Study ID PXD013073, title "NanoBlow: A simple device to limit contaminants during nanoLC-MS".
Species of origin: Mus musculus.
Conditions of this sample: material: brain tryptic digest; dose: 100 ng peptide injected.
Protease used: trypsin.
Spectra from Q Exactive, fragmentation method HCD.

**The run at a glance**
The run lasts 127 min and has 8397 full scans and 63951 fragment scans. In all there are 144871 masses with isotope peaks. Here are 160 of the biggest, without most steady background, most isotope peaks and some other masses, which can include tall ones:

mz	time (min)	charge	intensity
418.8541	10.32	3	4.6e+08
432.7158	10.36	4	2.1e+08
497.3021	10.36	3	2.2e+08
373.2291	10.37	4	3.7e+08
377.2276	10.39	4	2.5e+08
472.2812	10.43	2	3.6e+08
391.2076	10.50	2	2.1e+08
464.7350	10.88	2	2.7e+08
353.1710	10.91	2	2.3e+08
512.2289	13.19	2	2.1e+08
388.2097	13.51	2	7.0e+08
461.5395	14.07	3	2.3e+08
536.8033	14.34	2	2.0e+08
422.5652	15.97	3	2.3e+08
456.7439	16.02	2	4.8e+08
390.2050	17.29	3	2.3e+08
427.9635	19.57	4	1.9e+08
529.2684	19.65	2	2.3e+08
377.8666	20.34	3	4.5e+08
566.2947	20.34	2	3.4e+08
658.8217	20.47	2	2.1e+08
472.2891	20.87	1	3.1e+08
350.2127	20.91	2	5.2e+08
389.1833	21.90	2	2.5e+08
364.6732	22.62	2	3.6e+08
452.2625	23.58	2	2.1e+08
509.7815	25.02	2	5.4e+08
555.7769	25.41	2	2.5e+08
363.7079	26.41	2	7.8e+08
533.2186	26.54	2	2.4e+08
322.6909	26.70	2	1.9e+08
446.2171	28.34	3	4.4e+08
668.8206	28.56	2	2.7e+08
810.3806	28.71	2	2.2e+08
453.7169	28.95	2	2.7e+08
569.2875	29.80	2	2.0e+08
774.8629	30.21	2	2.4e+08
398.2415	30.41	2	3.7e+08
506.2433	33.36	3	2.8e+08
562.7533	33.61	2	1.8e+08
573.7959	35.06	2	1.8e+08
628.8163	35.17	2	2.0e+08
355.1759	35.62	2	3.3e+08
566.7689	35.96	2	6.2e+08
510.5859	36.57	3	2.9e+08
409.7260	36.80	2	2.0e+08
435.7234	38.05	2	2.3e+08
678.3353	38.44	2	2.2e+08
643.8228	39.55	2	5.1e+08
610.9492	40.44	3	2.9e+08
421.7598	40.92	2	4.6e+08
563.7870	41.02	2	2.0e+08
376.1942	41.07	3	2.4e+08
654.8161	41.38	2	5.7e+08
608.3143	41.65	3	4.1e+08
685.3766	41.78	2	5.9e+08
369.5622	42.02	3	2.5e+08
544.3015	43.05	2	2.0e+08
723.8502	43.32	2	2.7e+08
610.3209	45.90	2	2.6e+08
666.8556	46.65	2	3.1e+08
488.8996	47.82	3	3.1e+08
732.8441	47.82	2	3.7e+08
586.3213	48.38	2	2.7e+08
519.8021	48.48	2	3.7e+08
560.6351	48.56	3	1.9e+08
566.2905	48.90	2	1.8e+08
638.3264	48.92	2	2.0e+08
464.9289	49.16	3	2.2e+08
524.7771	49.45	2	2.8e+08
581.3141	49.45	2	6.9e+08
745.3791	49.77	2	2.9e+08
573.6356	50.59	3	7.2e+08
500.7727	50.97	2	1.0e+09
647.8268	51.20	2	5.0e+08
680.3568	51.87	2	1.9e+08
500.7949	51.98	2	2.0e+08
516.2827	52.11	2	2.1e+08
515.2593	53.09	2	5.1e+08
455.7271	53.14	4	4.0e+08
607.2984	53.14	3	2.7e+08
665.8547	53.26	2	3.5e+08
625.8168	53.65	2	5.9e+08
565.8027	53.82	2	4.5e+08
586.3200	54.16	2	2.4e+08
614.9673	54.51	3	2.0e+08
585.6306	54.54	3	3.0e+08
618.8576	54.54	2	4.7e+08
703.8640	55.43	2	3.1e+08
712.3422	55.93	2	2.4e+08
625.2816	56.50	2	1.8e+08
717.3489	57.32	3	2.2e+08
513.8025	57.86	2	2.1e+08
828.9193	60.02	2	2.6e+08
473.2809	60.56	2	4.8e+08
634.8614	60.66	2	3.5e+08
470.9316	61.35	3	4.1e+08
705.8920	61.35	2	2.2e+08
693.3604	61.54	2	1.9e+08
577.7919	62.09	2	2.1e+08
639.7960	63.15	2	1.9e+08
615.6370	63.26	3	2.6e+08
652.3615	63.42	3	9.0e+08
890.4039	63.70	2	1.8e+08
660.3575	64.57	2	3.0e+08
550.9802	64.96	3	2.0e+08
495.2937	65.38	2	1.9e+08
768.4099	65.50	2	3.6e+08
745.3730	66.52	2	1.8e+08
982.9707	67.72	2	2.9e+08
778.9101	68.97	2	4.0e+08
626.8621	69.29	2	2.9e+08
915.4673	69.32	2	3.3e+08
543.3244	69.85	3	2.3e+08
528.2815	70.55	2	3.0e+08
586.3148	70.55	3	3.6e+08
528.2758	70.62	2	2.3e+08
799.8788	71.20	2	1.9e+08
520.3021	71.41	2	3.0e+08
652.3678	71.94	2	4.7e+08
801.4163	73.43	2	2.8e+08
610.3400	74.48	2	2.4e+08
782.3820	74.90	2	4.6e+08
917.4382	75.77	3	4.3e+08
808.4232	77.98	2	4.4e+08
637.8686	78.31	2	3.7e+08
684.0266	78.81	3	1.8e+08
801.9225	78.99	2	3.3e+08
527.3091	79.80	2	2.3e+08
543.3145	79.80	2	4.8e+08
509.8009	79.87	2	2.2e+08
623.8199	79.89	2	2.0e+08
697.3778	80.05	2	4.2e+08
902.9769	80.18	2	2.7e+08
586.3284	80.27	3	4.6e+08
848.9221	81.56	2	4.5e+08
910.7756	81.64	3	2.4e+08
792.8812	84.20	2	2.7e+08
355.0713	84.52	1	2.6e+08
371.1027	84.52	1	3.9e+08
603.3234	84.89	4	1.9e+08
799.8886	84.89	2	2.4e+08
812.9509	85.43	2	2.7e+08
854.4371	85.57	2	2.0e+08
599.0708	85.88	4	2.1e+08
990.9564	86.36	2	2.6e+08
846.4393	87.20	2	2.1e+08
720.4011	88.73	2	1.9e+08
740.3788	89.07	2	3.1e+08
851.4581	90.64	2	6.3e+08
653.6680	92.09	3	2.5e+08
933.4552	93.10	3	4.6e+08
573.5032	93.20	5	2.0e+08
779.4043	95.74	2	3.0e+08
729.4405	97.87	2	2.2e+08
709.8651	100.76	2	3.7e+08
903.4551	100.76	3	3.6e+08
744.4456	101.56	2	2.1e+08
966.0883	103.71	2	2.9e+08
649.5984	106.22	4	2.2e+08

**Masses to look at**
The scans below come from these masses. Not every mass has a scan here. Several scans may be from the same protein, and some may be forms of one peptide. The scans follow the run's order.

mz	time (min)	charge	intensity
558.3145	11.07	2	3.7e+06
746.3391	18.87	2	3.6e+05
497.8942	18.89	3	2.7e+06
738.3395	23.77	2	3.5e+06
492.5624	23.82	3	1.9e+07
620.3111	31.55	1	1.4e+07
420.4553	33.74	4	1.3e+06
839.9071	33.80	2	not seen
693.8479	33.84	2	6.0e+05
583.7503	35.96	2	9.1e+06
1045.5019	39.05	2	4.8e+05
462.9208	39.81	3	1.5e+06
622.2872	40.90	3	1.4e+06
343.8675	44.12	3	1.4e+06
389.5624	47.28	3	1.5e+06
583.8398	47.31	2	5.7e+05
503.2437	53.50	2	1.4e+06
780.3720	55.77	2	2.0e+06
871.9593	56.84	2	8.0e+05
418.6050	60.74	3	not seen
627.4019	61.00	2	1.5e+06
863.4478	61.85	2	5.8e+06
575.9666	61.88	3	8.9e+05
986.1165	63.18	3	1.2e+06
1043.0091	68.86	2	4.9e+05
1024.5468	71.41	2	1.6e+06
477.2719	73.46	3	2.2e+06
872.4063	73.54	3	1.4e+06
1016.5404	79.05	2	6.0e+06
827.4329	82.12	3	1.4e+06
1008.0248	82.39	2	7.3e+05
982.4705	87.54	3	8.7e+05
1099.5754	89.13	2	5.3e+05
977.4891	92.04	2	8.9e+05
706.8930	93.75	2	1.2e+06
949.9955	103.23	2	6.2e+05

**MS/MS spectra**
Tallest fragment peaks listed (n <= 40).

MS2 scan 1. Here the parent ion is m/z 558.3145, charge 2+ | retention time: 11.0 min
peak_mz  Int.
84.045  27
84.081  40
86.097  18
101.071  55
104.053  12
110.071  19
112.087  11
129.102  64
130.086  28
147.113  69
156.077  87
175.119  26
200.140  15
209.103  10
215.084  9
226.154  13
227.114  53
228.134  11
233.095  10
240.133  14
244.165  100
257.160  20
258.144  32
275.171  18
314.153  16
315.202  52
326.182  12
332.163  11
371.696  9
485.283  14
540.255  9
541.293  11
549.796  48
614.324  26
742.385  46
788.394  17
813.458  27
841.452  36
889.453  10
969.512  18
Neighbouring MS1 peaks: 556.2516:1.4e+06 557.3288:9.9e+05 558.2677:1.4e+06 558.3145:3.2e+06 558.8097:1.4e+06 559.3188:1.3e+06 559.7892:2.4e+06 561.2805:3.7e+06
Leading candidate: RQTVEQVQK (secure)
Interpreted peaks: 84.045 (Imm-E-H2O) | 84.081 (Imm-K-NH3) | 101.071 (Imm-Q) | 112.087 (Imm-R-NH3) | 129.102 (y1-H2O) | 130.086 (y1-NH3) | 147.113 (y1) | 257.160 (y2-H2O) | 258.144 (y2-NH3) | 275.171 (y2) | 371.696 (b6++) | 485.283 (b4) | 549.796 (parent-NH3++) | 614.324 (b5) | 742.385 (b6) | 813.458 (a7) | 841.452 (b7) | 969.512 (b8)

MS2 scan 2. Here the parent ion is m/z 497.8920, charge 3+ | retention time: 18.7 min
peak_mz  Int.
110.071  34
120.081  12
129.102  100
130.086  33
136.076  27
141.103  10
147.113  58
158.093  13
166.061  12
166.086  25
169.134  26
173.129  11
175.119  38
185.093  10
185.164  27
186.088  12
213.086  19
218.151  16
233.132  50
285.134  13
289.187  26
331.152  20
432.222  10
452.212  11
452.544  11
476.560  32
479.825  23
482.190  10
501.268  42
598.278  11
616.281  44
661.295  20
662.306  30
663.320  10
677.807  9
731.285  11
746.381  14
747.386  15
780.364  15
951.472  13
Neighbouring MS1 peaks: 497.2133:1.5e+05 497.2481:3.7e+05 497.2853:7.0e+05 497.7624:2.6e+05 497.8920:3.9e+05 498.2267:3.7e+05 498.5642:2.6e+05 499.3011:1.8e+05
Leading candidate: M[+15.9949]LGGDEEKDPDAAK (probable)
Interpreted peaks: 129.102 (y1-H2O) | 130.086 (y1-NH3) | 147.113 (y1) | 218.151 (y2) | 233.132 (a2) | 289.187 (y3) | 476.560 (parent-CH4SO+++) | 501.268 (y5) | 598.278 (y6-H2O) | 616.281 (y12++)

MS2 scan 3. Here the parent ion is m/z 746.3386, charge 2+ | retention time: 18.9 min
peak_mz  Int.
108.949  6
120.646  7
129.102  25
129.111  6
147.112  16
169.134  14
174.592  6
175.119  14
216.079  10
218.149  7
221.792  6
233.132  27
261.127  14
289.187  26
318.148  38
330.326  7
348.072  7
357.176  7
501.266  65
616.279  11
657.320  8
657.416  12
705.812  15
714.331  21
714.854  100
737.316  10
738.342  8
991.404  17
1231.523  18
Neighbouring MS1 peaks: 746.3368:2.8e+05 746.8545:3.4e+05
Same neutral mass as scan 2, at another charge and at about the same time. Shared peaks include scan 2's y1, y2, y3, y5 and y12++.
Leading candidate: M[+15.9949]LGGDEEKDPDAAK (probable)
Interpreted peaks: 129.102 (y1-H2O) | 147.112 (y1) | 218.149 (y2) | 233.132 (a2) | 261.127 (b2) | 289.187 (y3) | 318.148 (b3) | 501.266 (y5) | 616.279 (y12++) | 714.331 (parent-CH4SO++) | 991.404 (b9)

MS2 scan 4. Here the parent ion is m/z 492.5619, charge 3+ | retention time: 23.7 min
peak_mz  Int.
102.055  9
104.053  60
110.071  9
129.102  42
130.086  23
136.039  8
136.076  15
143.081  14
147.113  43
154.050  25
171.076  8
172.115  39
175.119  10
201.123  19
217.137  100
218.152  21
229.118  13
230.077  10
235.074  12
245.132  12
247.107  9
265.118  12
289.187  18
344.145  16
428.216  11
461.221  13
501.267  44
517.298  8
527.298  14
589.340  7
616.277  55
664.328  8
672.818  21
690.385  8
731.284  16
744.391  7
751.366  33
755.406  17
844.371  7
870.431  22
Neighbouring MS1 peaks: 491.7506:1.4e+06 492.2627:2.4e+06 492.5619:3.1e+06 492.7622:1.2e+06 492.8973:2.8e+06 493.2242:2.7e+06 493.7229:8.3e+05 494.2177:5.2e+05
Compared with scan 2, the neutral mass is about 15.99 Da lighter. Shared peaks include that scan's y1, y2, y3, y5 and y12++.
Leading candidate: MLGGDEEKDPDAAK (secure)
Interpreted peaks: 102.055 (Imm-E) | 104.053 (Imm-M) | 129.102 (y1-H2O) | 130.086 (y1-NH3) | 143.081 (int. AA) | 147.113 (y1) | 201.123 (y2-NH3) | 217.137 (a2) | 218.152 (y2) | 230.077 (int. GGD) | 245.132 (b2) | 289.187 (y3) | 428.216 (y8-H2O++) | 501.267 (y5) | 616.277 (y12++) | 672.818 (y13++) | 744.391 (y7)

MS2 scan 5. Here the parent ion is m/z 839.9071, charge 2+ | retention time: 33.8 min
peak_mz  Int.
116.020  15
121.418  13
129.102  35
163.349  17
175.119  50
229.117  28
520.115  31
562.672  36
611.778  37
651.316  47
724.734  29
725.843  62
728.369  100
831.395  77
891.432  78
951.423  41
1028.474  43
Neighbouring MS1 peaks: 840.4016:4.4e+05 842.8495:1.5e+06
Leading candidate: IDVEGHHYGPSSPQR (probable)
Interpreted peaks: 175.119 (y1) | 229.117 (b2) | 611.778 (y11++) | 651.316 (b6) | 725.843 (y13++) | 728.369 (y7) | 831.395 (parent-NH3++) | 891.432 (y8) | 951.423 (b8) | 1028.474 (y9)

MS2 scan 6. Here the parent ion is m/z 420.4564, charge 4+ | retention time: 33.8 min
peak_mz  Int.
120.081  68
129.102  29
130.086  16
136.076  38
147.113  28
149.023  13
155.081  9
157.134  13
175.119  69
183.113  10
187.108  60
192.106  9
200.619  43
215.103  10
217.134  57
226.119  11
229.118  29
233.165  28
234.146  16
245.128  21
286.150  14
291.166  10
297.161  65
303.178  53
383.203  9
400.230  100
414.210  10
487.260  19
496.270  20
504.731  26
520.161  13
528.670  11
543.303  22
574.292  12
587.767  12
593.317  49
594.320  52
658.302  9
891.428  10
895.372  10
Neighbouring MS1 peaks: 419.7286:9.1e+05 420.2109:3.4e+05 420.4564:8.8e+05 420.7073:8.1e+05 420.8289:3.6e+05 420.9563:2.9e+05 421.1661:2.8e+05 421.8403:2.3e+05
Same neutral mass as scan 5, at another charge and at about the same time. Recurring here: that scan's b2, y1 and y8.
Leading candidate: IDVEGHHYGPSSPQR (secure)
Interpreted peaks: 136.076 (Imm-Y) | 155.081 (int. GP) | 175.119 (y1) | 187.108 (int. DV-CO) | 192.106 (y3-NH3++) | 200.619 (y3++) | 215.103 (int. DV) | 226.119 (int. PQ) | 229.118 (b2) | 286.150 (y2-NH3) | 303.178 (y2) | 383.203 (y3-NH3) | 400.230 (y3) | 487.260 (y4) | 504.731 (b9++) | 574.292 (y5) | 587.767 (b11-H2O++) | 891.428 (y8)

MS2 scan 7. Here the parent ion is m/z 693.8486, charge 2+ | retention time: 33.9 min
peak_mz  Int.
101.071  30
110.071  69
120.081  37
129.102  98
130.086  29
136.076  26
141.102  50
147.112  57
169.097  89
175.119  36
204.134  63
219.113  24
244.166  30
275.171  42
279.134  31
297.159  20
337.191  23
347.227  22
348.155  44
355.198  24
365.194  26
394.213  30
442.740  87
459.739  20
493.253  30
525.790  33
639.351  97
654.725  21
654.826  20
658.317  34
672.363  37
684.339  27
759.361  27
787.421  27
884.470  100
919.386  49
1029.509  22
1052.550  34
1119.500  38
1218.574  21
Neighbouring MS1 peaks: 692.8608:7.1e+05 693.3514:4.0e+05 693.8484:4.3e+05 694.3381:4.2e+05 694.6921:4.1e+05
Leading candidate: APVSIC[+57.0215]GGGENTPK (probable)
Interpreted peaks: 129.102 (y1-H2O) | 130.086 (y1-NH3) | 141.102 (a2) | 147.112 (y1) | 169.097 (b2) | 244.166 (y2) | 337.191 (b4-H2O) | 355.198 (b4) | 658.317 (y13++) | 684.339 (y7-H2O) | 759.361 (y8) | 919.386 (y9) | 1119.500 (y11) | 1218.574 (y12)

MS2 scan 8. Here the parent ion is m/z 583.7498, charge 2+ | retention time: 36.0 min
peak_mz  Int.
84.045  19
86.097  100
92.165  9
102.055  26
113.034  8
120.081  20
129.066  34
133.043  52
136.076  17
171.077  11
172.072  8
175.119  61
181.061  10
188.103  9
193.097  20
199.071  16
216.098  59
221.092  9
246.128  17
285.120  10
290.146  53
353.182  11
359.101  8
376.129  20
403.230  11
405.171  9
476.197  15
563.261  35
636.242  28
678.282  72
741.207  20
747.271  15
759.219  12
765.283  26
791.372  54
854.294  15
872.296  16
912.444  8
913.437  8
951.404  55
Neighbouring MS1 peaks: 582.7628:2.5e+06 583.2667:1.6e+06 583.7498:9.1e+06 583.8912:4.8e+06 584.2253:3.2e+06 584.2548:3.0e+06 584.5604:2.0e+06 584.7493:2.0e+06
Leading candidate: TNC[+57.0215]LDC[+57.0215]LDR (secure)
Interpreted peaks: 86.097 (Imm-L/I) | 133.043 (Imm-C(cam)) | 175.119 (y1) | 188.103 (a2) | 199.071 (b2-NH3) | 216.098 (b2) | 290.146 (y2) | 359.101 (b3-NH3) | 376.129 (b3) | 403.230 (y3) | 563.261 (y4) | 678.282 (y5) | 791.372 (y6) | 951.404 (y7)
Likely also present: EC[+57.0215]C[+57.0215]HGDLLEC[+57.0215]ADDR, 3+, precursor 583.89. Ions: 405.171 (y3) | 636.242 (y5) | 759.219 (b6) | 765.283 (y6)

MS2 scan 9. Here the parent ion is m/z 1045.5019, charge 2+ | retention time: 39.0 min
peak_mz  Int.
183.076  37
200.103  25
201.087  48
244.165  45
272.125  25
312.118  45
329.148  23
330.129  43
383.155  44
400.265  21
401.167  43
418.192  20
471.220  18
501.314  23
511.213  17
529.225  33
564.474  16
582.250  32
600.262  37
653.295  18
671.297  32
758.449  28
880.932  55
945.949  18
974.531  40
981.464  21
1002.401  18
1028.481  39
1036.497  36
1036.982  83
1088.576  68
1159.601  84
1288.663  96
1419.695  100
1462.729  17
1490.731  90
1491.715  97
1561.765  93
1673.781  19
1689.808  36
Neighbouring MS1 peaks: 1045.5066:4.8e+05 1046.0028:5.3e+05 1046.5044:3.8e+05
Leading candidate: EAEAQAAMEANSEGSLTRPK (secure)
Interpreted peaks: 183.076 (b2-H2O) | 200.103 (int. AQ) | 201.087 (b2) | 244.165 (y2) | 272.125 (int. AEA) | 312.118 (b3-H2O) | 329.148 (int. EAQ) | 330.129 (b3) | 383.155 (b4-H2O) | 400.265 (y3) | 401.167 (b4) | 501.314 (y4) | 511.213 (b5-H2O) | 529.225 (b5) | 582.250 (b6-H2O) | 600.262 (b6) | 653.295 (b7-H2O) | 671.297 (b7) | 758.449 (y7) | 880.932 (y17++) | 974.531 (y9) | 1002.401 (b10) | 1036.497 (parent-H2O++) | 1036.982 (parent-NH3++) | 1088.576 (y10) | 1159.601 (y11) | 1288.663 (y12) | 1419.695 (y13) | 1490.731 (y14) | 1561.765 (y15) | 1689.808 (y16)

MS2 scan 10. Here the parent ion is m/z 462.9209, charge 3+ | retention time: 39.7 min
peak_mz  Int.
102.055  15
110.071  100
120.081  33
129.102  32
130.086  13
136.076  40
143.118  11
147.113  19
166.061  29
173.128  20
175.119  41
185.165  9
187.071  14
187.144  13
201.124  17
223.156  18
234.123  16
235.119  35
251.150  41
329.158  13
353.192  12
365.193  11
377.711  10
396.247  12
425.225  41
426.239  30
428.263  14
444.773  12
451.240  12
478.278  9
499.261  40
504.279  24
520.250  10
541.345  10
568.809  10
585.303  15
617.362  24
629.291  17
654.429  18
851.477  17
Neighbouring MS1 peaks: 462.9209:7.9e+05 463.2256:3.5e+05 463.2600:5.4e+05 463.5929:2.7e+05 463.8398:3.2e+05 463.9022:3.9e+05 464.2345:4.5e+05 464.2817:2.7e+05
Leading candidate: LHGEVPHIEVTR (secure)
Interpreted peaks: 102.055 (Imm-E) | 110.071 (Imm-H) | 175.119 (y1) | 223.156 (a2) | 251.150 (b2) | 377.711 (y6++) | 425.225 (y11+++) | 426.239 (y7++) | 504.279 (y4) | 568.809 (y10++) | 617.362 (y5) | 851.477 (y7)

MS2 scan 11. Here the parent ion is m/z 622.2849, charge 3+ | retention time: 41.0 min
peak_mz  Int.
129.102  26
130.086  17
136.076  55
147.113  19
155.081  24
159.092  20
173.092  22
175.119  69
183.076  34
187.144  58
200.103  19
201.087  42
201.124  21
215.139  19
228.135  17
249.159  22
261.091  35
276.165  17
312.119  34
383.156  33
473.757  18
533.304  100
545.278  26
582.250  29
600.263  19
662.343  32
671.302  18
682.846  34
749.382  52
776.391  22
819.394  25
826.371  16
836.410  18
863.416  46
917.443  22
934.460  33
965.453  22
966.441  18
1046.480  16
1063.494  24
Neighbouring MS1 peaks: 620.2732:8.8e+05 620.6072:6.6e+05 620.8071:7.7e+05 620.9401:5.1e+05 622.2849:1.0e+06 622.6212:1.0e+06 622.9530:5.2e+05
Compared with scan 9, the neutral mass is about 225.16 Da lighter. Shared peaks include scan 9's b2, b6 and b7. Moved by the same mass: scan 9's y4 to 276.165 (y2 here), y7 to 533.304 (y5 here), y9 to 749.382 (y7 here), y10 to 863.416 (y8 here), y11 to 934.460 (y9 here).
Leading candidate: EAEAQAAMEANSEGSLTR (secure)
Interpreted peaks: 173.092 (a2) | 175.119 (y1) | 183.076 (b2-H2O) | 187.144 (int. LT-CO) | 200.103 (int. AQ) | 201.087 (b2) | 201.124 (int. SL) | 215.139 (int. LT) | 261.091 (int. ME) | 276.165 (y2) | 312.119 (b3-H2O) | 383.156 (b4-H2O) | 533.304 (y5) | 582.250 (b6-H2O) | 600.263 (b6) | 662.343 (y6) | 671.302 (b7) | 749.382 (y7) | 863.416 (y8) | 917.443 (y9-NH3) | 934.460 (y9) | 1046.480 (y10-NH3) | 1063.494 (y10)

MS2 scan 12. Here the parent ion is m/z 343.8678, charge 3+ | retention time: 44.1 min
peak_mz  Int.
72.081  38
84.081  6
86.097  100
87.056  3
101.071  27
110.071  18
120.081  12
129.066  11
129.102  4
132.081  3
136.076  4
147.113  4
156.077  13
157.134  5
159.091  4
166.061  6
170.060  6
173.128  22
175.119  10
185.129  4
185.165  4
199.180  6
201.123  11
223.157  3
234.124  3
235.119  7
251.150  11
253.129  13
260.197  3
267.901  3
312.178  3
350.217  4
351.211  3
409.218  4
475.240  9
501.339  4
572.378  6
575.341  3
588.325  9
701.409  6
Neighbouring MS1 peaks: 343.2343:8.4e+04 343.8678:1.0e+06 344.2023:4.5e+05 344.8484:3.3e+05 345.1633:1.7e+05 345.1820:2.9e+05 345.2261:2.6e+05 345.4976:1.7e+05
Leading candidate: GASLLLYHR (secure)
Interpreted peaks: 86.097 (Imm-L/I) | 101.071 (a2) | 110.071 (Imm-H) | 129.066 (b2) | 136.076 (Imm-Y) | 173.128 (int. SL-CO) | 175.119 (y1) | 201.123 (int. SL) | 312.178 (y2) | 351.211 (y5++) | 475.240 (y3) | 588.325 (y4) | 701.409 (y5)

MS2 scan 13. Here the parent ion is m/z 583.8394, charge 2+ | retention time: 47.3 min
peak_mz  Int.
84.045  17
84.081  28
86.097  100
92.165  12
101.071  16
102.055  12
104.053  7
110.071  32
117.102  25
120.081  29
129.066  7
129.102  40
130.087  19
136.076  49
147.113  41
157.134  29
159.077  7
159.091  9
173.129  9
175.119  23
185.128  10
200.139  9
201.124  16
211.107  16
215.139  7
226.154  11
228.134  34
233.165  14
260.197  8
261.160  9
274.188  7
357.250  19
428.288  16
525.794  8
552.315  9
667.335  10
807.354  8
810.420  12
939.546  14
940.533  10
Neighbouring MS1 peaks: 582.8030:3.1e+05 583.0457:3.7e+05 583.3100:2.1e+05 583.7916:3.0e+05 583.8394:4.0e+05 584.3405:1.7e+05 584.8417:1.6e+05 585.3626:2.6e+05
Leading candidate: VQFNHIAPLK (secure)
Interpreted peaks: 84.045 (Imm-Q-NH3) | 84.081 (Imm-K-NH3) | 86.097 (Imm-L/I) | 101.071 (Imm-Q) | 110.071 (Imm-H) | 120.081 (Imm-F) | 129.102 (y1-H2O) | 130.087 (y1-NH3) | 147.113 (y1) | 157.134 (int. IA-CO) | 185.128 (int. IA) | 200.139 (a2) | 211.107 (b2-NH3) | 228.134 (b2) | 260.197 (y2) | 357.250 (y3) | 428.288 (y4) | 525.794 (y9-NH3++) | 810.420 (b7) | 939.546 (y8)

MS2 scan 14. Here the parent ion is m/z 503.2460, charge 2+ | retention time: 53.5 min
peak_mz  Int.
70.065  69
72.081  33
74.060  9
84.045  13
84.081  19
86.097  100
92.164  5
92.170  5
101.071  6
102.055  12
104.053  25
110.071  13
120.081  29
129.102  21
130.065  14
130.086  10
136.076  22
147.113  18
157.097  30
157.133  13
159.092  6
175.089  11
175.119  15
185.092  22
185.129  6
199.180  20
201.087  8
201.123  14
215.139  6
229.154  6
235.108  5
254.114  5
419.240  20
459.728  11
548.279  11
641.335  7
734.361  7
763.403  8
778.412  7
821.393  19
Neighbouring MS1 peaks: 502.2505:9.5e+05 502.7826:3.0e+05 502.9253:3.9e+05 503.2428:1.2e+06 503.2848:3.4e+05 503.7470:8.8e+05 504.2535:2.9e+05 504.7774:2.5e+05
Leading candidate: SPSWEPFR (secure)
Interpreted peaks: 70.065 (Imm-P) | 84.045 (Imm-E-H2O) | 102.055 (Imm-E) | 120.081 (Imm-F) | 157.097 (a2) | 159.092 (Imm-W) | 175.119 (y1) | 185.092 (b2) | 254.114 (b3-H2O) | 419.240 (y3) | 459.728 (y7++) | 548.279 (y4) | 734.361 (y5) | 821.393 (y6)

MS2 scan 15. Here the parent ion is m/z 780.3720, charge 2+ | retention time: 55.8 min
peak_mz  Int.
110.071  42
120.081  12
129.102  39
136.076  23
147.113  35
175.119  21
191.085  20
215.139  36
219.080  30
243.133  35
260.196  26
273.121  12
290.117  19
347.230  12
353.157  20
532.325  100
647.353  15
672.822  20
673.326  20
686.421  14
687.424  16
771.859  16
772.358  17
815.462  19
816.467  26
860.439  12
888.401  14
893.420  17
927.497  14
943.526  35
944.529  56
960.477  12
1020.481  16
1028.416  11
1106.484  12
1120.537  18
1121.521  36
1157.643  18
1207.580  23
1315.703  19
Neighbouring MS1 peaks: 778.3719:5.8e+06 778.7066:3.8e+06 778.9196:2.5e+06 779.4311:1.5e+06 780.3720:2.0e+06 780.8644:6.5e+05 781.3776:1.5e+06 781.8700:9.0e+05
Leading candidate: TNHSNIMDDPFIR (secure)
Interpreted peaks: 110.071 (Imm-H) | 120.081 (Imm-F) | 175.119 (y1) | 353.157 (b3) | 532.325 (y4) | 647.353 (y5) | 672.822 (y11++) | 673.326 (y11++ M+1) | 771.859 (parent-NH3++) | 772.358 (parent-NH3++ M+1) | 893.420 (y7) | 1028.416 (b9) | 1120.537 (y9) | 1207.580 (y10)

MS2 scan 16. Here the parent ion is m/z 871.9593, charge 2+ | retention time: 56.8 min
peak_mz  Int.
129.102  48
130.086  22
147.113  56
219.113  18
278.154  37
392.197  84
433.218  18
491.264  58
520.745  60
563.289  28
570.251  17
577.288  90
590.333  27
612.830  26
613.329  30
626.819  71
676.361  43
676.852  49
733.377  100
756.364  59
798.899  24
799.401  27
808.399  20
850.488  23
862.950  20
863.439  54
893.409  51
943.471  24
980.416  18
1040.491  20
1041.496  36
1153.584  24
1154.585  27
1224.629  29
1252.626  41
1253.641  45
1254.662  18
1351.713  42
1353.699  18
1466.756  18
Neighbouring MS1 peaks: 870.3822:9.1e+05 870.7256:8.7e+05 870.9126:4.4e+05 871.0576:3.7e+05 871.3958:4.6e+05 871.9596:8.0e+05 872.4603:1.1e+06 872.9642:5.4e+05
Leading candidate: FREWHHFLVVNMK (secure)
Interpreted peaks: 129.102 (y1-H2O) | 130.086 (y1-NH3) | 147.113 (y1) | 278.154 (y2) | 392.197 (y3) | 433.218 (b3) | 491.264 (y4) | 520.745 (b7++) | 577.288 (b8++) | 590.333 (y5) | 626.819 (b9++) | 676.361 (b10++) | 733.377 (b11++) | 756.364 (b5) | 798.899 (b12++) | 799.401 (b12++ M+1) | 850.488 (y7) | 862.950 (parent-H2O++) | 863.439 (parent-NH3++) | 893.409 (b6) | 1040.491 (b7) | 1153.584 (b8) | 1154.585 (b8 M+1) | 1252.626 (b9) | 1351.713 (b10)

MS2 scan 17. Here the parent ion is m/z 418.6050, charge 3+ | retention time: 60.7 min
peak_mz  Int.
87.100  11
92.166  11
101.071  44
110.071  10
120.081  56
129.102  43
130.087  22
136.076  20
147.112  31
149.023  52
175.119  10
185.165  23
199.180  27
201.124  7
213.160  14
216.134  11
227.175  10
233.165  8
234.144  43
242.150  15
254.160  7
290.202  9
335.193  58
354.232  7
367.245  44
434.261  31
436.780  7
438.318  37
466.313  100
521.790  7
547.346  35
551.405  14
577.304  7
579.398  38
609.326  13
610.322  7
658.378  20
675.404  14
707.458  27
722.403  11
Leading candidate: RPLVLQLVTSK (secure)
Interpreted peaks: 101.071 (Imm-Q) | 129.102 (y1-H2O) | 130.087 (y1-NH3) | 147.112 (y1) | 175.119 (b3-H2O++) | 185.165 (int. LV-CO) | 201.124 (int. VT) | 213.160 (int. LV) | 216.134 (y2-H2O) | 234.144 (y2) | 242.150 (int. LQ) | 254.160 (b2) | 290.202 (b5++) | 335.193 (y3) | 354.232 (b6++) | 367.245 (b3) | 434.261 (y4) | 438.318 (a4) | 466.313 (b4) | 547.346 (y5) | 551.405 (a5) | 579.398 (b5) | 658.378 (y6-NH3) | 675.404 (y6) | 707.458 (b6)

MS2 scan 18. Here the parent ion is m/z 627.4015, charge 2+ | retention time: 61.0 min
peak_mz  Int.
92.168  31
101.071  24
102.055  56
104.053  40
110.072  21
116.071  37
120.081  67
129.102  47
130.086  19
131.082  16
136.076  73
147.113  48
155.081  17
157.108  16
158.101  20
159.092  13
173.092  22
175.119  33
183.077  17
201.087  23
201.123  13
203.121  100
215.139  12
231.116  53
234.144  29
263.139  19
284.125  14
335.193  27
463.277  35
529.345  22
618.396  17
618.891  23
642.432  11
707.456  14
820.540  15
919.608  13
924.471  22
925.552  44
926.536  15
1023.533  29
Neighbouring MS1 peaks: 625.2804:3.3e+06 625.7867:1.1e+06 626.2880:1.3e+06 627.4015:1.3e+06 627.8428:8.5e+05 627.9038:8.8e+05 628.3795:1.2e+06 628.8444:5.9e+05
The same neutral mass as scan 17, in a different charge state and at about the same time. Shared peaks include scan 17's b6, y1, y2 and y3.
Leading candidate: RPLVLQLVTSK (secure)
Interpreted peaks: 101.071 (Imm-Q) | 129.102 (y1-H2O) | 130.086 (y1-NH3) | 147.113 (y1) | 234.144 (y2) | 335.193 (y3) | 618.396 (parent-H2O++) | 618.891 (parent-NH3++) | 707.456 (b6) | 820.540 (b7) | 919.608 (b8)

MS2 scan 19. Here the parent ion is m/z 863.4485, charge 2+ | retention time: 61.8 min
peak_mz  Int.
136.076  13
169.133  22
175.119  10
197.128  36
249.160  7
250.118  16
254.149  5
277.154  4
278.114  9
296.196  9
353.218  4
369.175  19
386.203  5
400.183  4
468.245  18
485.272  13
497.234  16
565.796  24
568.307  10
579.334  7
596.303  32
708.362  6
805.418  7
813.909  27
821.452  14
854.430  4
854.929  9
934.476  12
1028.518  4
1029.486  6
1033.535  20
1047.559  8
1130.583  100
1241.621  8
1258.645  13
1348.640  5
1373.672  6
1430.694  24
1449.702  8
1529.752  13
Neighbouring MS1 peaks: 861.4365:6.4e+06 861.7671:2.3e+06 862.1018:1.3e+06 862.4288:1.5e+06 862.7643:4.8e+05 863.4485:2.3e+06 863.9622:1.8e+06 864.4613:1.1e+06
Leading candidate: VPVGDQPPDIEYQIR (secure)
Interpreted peaks: 136.076 (Imm-Y) | 169.133 (a2) | 175.119 (y1) | 197.128 (b2) | 254.149 (int. PVG) | 296.196 (b3) | 353.218 (b4) | 369.175 (int. PVGD) | 400.183 (int. VGDQ) | 468.245 (b5) | 497.234 (int. PVGDQ) | 565.796 (y9++) | 568.307 (a6) | 596.303 (b6) | 708.362 (y5) | 813.909 (y14++) | 821.452 (y6) | 854.430 (parent-H2O++) | 854.929 (parent-NH3++) | 1033.535 (y8) | 1130.583 (y9) | 1241.621 (y10-NH3) | 1258.645 (y10) | 1373.672 (y11) | 1430.694 (y12) | 1529.752 (y13)

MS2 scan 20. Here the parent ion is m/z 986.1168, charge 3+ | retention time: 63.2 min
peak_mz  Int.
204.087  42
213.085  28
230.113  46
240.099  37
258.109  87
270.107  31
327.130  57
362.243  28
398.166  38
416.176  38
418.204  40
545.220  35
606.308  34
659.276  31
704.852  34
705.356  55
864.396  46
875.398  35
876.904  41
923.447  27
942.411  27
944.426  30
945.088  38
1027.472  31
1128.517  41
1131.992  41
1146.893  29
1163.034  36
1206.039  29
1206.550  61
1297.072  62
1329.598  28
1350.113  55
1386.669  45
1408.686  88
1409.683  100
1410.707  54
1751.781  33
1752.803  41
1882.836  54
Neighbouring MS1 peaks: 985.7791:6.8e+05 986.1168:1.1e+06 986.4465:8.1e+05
Leading candidate: GAESAESADAAIMNNDPN[+0.9840]FTETIDESKK (outside chance) or GAESAESADAAIMN[+0.9840]NDPNFTETIDESKK (outside chance) or GAESAESADAAIMNN[+0.9840]DPNFTETIDESKK (outside chance)
Localization is not certain.
Interpreted peaks for the first candidate: 213.085 (int. DP) | 230.113 (a3) | 240.099 (b3-H2O) | 258.109 (b3) | 327.130 (b4-H2O) | 362.243 (y3) | 398.166 (b5-H2O) | 416.176 (b5) | 545.220 (b6) | 606.308 (y5) | 705.356 (y12++) | 876.904 (y15++) | 942.411 (y16++) | 1163.034 (y21++) | 1206.550 (y22++) | 1350.113 (y25++) | 1409.683 (y12) | 1752.803 (y15)

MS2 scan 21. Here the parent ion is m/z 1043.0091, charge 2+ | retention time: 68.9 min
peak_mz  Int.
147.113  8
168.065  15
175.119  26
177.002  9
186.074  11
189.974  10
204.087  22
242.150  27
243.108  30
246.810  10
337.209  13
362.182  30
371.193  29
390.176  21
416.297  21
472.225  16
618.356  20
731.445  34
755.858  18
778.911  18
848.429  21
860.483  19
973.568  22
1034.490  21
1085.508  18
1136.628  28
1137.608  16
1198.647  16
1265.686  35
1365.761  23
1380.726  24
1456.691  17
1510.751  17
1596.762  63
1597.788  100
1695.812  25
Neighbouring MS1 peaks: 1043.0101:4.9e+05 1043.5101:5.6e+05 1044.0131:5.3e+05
Leading candidate: GQGFVSEDEYLEISDIKR (secure)
Interpreted peaks: 175.119 (y1) | 243.108 (b3) | 362.182 (a4) | 390.176 (b4) | 416.297 (y3) | 472.225 (b5-NH3) | 618.356 (y5) | 731.445 (y6) | 848.429 (y14++) | 860.483 (y7) | 973.568 (y8) | 1034.490 (parent-NH3++) | 1136.628 (y9) | 1265.686 (y10) | 1596.762 (y13)

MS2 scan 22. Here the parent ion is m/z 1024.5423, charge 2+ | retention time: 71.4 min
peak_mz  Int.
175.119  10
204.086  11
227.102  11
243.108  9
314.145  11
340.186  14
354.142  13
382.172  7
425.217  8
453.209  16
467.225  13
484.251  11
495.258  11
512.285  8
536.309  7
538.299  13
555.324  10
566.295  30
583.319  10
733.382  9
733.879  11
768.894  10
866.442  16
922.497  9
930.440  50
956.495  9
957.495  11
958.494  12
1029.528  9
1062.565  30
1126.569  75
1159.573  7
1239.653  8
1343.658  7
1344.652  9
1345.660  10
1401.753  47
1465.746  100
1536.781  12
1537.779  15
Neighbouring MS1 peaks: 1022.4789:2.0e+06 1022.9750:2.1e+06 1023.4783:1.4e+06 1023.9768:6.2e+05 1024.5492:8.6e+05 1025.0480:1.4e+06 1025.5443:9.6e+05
Leading candidate: GIVNGAAPELPVPTGGPM[+15.9949]AGAR (probable)
Interpreted peaks: 175.119 (y1) | 227.102 (int. PE) | 243.108 (int. NGA) | 314.145 (int. NGAA) | 340.186 (int. PEL) | 495.258 (b6-NH3) | 512.285 (b6) | 536.309 (int. PELPV) | 555.324 (a7) | 566.295 (b7-NH3) | 583.319 (b7) | 733.382 (y15++) | 733.879 (y15++ M+1) | 768.894 (y16++) | 866.442 (y10-CH4SO) | 922.497 (b10) | 930.440 (y10) | 1062.565 (y12-CH4SO) | 1126.569 (y12) | 1239.653 (y13) | 1401.753 (y15-CH4SO) | 1465.746 (y15) | 1536.781 (y16) | 1537.779 (y16 M+1)

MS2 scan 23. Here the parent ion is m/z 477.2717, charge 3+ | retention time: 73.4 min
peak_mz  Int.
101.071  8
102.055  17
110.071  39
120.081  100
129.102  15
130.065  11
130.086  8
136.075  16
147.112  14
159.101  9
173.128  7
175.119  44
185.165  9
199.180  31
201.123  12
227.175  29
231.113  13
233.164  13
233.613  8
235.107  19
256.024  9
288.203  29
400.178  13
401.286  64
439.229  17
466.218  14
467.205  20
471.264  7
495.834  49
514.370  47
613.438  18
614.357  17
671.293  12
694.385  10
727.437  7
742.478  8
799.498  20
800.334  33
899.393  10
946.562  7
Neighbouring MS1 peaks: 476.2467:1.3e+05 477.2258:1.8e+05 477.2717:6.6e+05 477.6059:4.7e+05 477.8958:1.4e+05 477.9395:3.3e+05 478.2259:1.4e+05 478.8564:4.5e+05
Leading candidate: QFAHFGEVILIR (secure)
Interpreted peaks: 101.071 (a1) | 102.055 (Imm-E) | 110.071 (Imm-H) | 120.081 (Imm-F) | 175.119 (y1) | 199.180 (int. IL-CO) | 227.175 (int. IL) | 233.613 (b4-H2O++) | 288.203 (y2) | 400.178 (b7-H2O++) | 401.286 (y3) | 466.218 (b4-H2O) | 467.205 (b4-NH3) | 471.264 (parent-H2O+++) | 514.370 (y4) | 613.438 (y5) | 671.293 (b6-NH3) | 742.478 (y6) | 799.498 (y7) | 800.334 (b7-NH3) | 899.393 (b8-NH3) | 946.562 (y8)

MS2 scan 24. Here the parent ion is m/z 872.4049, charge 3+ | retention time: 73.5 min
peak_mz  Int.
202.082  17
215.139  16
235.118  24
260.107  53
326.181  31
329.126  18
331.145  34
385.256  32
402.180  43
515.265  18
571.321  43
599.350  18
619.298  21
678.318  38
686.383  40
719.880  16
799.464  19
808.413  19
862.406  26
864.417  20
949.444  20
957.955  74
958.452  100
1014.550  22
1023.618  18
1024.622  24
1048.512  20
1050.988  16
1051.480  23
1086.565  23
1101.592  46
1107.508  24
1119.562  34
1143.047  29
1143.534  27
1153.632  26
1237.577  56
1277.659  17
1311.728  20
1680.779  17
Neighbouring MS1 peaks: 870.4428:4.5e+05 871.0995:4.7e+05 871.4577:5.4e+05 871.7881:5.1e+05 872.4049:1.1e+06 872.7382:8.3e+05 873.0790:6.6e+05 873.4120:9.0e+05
Leading candidate: AGMAAIADPHSQLDPNSMYQELQK (probable)
Interpreted peaks: 260.107 (b3) | 331.145 (b4) | 402.180 (b5) | 515.265 (b6) | 619.298 (y10++) | 678.318 (int. PHSQLD) | 808.413 (y6) | 949.444 (y16-NH3++) | 957.955 (y16++) | 958.452 (y16++ M+1) | 1050.988 (y18++) | 1143.047 (y20++) | 1237.577 (y10) | 1680.779 (y14)
Likely also present: TLNEWSSQISPDLVR, 2+, precursor 872.95. Ions: 215.139 (b2) | 599.350 (y5) | 686.383 (y6) | 799.464 (y7) | 1101.592 (y10)

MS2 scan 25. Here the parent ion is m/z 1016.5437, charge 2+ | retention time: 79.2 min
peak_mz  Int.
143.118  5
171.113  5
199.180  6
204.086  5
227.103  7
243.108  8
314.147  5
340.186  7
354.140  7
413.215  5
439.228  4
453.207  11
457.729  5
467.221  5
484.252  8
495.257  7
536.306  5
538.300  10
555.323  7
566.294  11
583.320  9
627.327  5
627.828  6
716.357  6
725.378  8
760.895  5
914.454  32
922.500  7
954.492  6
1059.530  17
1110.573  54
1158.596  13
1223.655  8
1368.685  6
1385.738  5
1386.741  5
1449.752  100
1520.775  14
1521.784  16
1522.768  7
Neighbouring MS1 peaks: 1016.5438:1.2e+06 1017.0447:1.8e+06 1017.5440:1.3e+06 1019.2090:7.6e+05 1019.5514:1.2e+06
Compared with scan 22, the neutral mass is about 16.00 Da lighter. Shared peaks include that scan's b7 and b10. Shifted by that mass, divided by the ion's charge: that scan's y10 to 914.454, y12 to 1110.573, y13 to 1223.655, y15 to 1449.752, y15++ to 725.378.
Leading candidate: GIVNGAAPELPVPTGGPMAGAR (probable)
Interpreted peaks: 143.118 (a2) | 171.113 (b2) | 227.103 (int. PE) | 243.108 (int. NGA) | 314.147 (int. NGAA) | 340.186 (int. PEL) | 495.257 (b6-NH3) | 536.306 (int. PELPV) | 555.323 (a7) | 566.294 (b7-NH3) | 583.320 (b7) | 716.357 (y8) | 725.378 (y15++) | 760.895 (y16++) | 914.454 (y10) | 922.500 (b10) | 1110.573 (y12) | 1223.655 (y13) | 1449.752 (y15) | 1520.775 (y16) | 1521.784 (y16 M+1)

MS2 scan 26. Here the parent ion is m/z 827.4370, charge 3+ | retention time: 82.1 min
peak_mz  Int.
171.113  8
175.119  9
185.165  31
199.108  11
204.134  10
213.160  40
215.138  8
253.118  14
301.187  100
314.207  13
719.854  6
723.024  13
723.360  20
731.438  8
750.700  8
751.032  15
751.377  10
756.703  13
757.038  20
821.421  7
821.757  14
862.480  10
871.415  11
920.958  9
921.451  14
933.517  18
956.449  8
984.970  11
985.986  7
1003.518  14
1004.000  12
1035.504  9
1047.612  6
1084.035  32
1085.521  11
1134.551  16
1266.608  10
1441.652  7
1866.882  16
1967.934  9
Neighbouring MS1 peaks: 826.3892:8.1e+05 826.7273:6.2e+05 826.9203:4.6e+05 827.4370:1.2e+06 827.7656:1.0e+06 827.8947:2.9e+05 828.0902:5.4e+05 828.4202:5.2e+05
Leading candidate: VLTPTQVMNRPSSISWD[-18.0106]GLDPGK (outside chance) or VLTPTQVMNRPSSISWDGLD[-18.0106]PGK (outside chance) or VLTPTQVMNRPSSIS[-18.0106]WDGLDPGK (outside chance)
Localization is not certain.
Interpreted peaks for the first candidate: 171.113 (int. GL) | 185.165 (a2) | 199.108 (int. TP) | 204.134 (y2) | 213.160 (b2) | 215.138 (int. LT) | 301.187 (y3) | 314.207 (b3) | 723.024 (y20+++) | 723.360 (y20+++ M+1) | 756.703 (y21+++) | 757.038 (y21+++ M+1) | 821.421 (parent-H2O+++) | 821.757 (parent-NH3+++) | 871.415 (y16++) | 920.958 (y17++) | 921.451 (y17++ M+1) | 956.449 (y9) | 1035.504 (y19++) | 1084.035 (y20++) | 1134.551 (y21++)

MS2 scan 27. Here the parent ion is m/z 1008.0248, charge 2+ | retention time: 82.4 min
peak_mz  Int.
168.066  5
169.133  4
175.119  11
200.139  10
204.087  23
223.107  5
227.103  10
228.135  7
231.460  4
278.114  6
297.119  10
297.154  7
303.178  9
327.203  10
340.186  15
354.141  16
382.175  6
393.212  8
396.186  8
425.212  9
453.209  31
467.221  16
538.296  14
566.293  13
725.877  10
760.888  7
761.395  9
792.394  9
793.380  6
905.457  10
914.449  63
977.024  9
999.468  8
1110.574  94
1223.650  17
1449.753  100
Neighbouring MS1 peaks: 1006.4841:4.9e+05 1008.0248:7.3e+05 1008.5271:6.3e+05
Leading candidate: GIVN[-17.0265]GAAPELPVPTGGPMAGAR (outside chance)
Interpreted peaks: 175.119 (y1) | 227.103 (int. PE) | 297.119 (int. N[-17.0265]GAA) | 297.154 (int. GAAP) | 303.178 (y3) | 340.186 (int. PEL) | 538.296 (a7) | 566.293 (b7) | 760.888 (y16++) | 761.395 (y16++ M+1) | 792.394 (b9) | 914.449 (y10) | 1110.574 (y12) | 1223.650 (y13) | 1449.753 (y15)

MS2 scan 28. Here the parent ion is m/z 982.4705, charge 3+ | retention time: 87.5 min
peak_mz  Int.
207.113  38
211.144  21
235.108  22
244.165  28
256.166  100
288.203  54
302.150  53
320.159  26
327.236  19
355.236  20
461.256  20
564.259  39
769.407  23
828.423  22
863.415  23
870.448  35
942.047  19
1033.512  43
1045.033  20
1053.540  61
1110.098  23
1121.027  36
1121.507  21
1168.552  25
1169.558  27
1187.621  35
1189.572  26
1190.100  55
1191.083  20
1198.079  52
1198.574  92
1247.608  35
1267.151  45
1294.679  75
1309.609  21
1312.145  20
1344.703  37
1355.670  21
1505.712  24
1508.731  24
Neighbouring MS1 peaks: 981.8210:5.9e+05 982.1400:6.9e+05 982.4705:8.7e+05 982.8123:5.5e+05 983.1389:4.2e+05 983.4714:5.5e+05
Leading candidate: ATFMVGSYGPRPEEYEFLTPVEEAPK isolated at M+1 (uncertain)
Interpreted peaks: 244.165 (y2) | 302.150 (b3-H2O) | 320.159 (b3) | 769.407 (y7) | 870.448 (y8) | 1169.558 (y20++) | 1189.572 (y21-NH3++) | 1198.079 (y21++) | 1198.574 (y21++ M+1) | 1247.608 (y22++)

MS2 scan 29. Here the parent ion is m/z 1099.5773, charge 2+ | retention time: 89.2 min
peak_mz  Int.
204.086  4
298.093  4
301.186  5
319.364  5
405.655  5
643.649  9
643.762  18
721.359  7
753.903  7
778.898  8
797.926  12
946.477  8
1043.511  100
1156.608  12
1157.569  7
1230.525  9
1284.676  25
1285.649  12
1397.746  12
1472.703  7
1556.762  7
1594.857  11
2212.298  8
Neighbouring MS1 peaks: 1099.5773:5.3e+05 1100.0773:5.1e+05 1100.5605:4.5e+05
Leading candidate: TLSLSGNQLGALPPQLC[+57.0215]C[+57.0215]LR (probable)
Interpreted peaks: 721.359 (y5) | 946.477 (y7) | 1043.511 (y8) | 1156.608 (y9) | 1284.676 (y11) | 1397.746 (y12)

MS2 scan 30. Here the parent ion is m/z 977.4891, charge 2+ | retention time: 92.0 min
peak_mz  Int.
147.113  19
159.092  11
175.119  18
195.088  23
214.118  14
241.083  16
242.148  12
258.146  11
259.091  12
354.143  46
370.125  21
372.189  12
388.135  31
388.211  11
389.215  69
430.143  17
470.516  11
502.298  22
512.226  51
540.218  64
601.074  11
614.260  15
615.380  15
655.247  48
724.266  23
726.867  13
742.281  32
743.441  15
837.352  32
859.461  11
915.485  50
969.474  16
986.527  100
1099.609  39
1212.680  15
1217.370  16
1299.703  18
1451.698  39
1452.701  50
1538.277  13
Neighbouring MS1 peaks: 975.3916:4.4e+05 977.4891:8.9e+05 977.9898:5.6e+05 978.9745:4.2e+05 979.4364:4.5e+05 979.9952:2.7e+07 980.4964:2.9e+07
Leading candidate: [-17.0265]-QQNWDSLIAGDQLINQK (secure)
Interpreted peaks: 147.113 (y1) | 159.092 (Imm-W) | 242.148 (int. QL) | 258.146 (y2-NH3) | 354.143 (b3) | 372.189 (y3-NH3) | 389.215 (y3) | 502.298 (y4) | 512.226 (a4) | 540.218 (b4) | 615.380 (y5) | 655.247 (b5) | 724.266 (b6-H2O) | 742.281 (b6) | 743.441 (y6) | 837.352 (b7-H2O) | 915.485 (y8) | 986.527 (y9) | 1099.609 (y10) | 1212.680 (y11)

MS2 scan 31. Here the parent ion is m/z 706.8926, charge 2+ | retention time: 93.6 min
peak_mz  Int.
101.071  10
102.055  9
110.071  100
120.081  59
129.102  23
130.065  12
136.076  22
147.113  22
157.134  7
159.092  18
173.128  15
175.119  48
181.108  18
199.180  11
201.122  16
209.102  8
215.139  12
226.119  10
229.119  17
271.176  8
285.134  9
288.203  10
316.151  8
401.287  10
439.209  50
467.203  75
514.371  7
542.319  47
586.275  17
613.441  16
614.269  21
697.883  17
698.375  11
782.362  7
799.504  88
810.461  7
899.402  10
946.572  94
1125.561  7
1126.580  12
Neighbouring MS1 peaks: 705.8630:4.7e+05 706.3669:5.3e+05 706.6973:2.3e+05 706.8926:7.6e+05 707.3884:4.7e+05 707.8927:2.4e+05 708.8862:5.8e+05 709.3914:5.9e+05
Against scan 23, this peptide measures about 17.02 Da lighter. The peaks in common include scan 23's y1, y2, y3, y4, y5, y7 and y8.
Leading candidate: [-17.0265]-QFAHFGEVILIR (secure)
Interpreted peaks: 101.071 (Imm-Q) | 102.055 (Imm-E) | 110.071 (Imm-H) | 120.081 (Imm-F) | 175.119 (y1) | 181.108 (int. AH-CO) | 201.122 (int. EV-CO) | 209.102 (int. AH) | 229.119 (int. EV) | 271.176 (y2-NH3) | 285.134 (int. HF) | 288.203 (y2) | 401.287 (y3) | 439.209 (a4) | 467.203 (b4) | 514.371 (y4) | 542.319 (y9++) | 586.275 (a5) | 613.441 (y5) | 614.269 (b5) | 697.883 (parent-H2O++) | 698.375 (parent-NH3++) | 799.504 (y7) | 899.402 (b8) | 946.572 (y8)

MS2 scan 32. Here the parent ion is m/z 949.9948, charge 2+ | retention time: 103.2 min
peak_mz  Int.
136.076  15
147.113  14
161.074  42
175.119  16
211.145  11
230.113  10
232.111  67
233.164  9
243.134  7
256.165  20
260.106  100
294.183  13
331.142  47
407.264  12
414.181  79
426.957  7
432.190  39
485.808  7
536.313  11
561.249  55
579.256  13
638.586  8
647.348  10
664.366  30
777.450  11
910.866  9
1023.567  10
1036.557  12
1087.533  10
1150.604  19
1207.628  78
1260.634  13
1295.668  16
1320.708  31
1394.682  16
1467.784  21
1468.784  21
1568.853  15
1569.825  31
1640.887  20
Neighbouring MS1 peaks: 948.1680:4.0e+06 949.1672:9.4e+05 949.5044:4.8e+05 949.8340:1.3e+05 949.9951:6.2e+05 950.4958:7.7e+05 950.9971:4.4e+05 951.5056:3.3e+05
Leading candidate: [+57.0215]-MAATFIGNSTAIQELFK (favoured)
Interpreted peaks: 147.113 (y1) | 161.074 (a1) | 232.111 (a2) | 243.134 (int. EL) | 260.106 (b2) | 294.183 (y2) | 331.142 (b3) | 407.264 (y3) | 414.181 (b4-H2O) | 432.190 (b4) | 536.313 (y4) | 561.249 (b5-H2O) | 579.256 (b5) | 647.348 (y5-NH3) | 664.366 (y5) | 777.450 (y6) | 1036.557 (y9) | 1150.604 (y10) | 1207.628 (y11) | 1320.708 (y12) | 1467.784 (y13) | 1468.784 (y13 M+1)

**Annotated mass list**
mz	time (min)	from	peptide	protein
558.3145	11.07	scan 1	RQTVEQVQK	Phf24
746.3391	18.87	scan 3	M[+15.9949]LGGDEEKDPDAAK	Cplx1
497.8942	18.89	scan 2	M[+15.9949]LGGDEEKDPDAAK	Cplx1
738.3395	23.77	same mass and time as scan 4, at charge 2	MLGGDEEKDPDAAK	Cplx1
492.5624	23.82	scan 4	MLGGDEEKDPDAAK	Cplx1
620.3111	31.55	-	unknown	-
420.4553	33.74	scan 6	IDVEGHHYGPSSPQR	Enpp6
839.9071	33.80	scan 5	IDVEGHHYGPSSPQR	Enpp6
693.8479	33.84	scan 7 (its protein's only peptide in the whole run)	APVSIC[+57.0215]GGGENTPK	Pja1 (rests on one peptide)
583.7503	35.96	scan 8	TNC[+57.0215]LDC[+57.0215]LDR	Synj1
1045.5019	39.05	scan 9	EAEAQAAMEANSEGSLTRPK	Cplx1
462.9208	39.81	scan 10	LHGEVPHIEVTR	Relch
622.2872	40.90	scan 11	EAEAQAAMEANSEGSLTR	Cplx1
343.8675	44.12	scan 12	GASLLLYHR	Srgap3 (or a close relative)
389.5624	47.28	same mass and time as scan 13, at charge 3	VQFNHIAPLK	Cntnap2
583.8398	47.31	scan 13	VQFNHIAPLK	Cntnap2
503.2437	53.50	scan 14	SPSWEPFR	Hspb1
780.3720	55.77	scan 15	TNHSNIMDDPFIR	Cops2
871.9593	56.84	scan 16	FREWHHFLVVNMK	Pebp1
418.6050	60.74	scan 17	RPLVLQLVTSK	Dnm3
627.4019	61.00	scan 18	RPLVLQLVTSK	Dnm3
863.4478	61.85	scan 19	VPVGDQPPDIEYQIR	Dnm3
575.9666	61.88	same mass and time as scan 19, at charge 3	VPVGDQPPDIEYQIR	Dnm3
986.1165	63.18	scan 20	GAESAESADAAIMNNDPN[+0.9840]FTETIDESKK (site uncertain)	Cntnap2
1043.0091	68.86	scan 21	GQGFVSEDEYLEISDIKR	Opcml
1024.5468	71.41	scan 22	GIVNGAAPELPVPTGGPM[+15.9949]AGAR	Atp6v1b2
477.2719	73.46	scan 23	QFAHFGEVILIR	Synj1
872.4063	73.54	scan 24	AGMAAIADPHSQLDPNSMYQELQK	Slc27a1
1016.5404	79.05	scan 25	GIVNGAAPELPVPTGGPMAGAR	Atp6v1b2
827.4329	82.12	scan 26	VLTPTQVMNRPSSISWD[-18.0106]GLDPGK (only a guess)	Pebp1, if the peptide is right
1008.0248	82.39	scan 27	GIVN[-17.0265]GAAPELPVPTGGPMAGAR (only a guess)	Atp6v1b2, if the peptide is right
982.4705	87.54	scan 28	ATFMVGSYGPRPEEYEFLTPVEEAPK isolated at M+1 (only a guess)	Arhgdib, if the peptide is right
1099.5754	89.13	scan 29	TLSLSGNQLGALPPQLC[+57.0215]C[+57.0215]LR	Lrrc57
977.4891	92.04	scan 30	[-17.0265]-QQNWDSLIAGDQLINQK	Synj1
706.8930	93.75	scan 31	[-17.0265]-QFAHFGEVILIR	Synj1
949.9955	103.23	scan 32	[+57.0215]-MAATFIGNSTAIQELFK (uncertain)	Tubb4a, if the peptide is right

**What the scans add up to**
- Scans 2, 3, 4, 9 and 11: 3 peptides of Complexin-1 (Cplx1, P63040). These scans cover residues 19-32 and 79-98 of its 134 residues.
- Scans 8, 23, 30 and 31: 3 peptides of Synaptojanin-1 (Synj1, Q8CHC4). These scans cover residues 381-389, 748-764 and 921-932 of its 1574 residues.
- Scans 13 and 20: 2 peptides of Contactin-associated protein-like 2 (Cntnap2, Q9CPW0). These scans cover residues 1183-1192 and 1301-1328 of its 1332 residues.
- Scans 17, 18 and 19: 2 peptides of Dynamin-3 (Dnm3, Q8BZ98). These scans cover residues 67-77 and 143-157 of its 863 residues.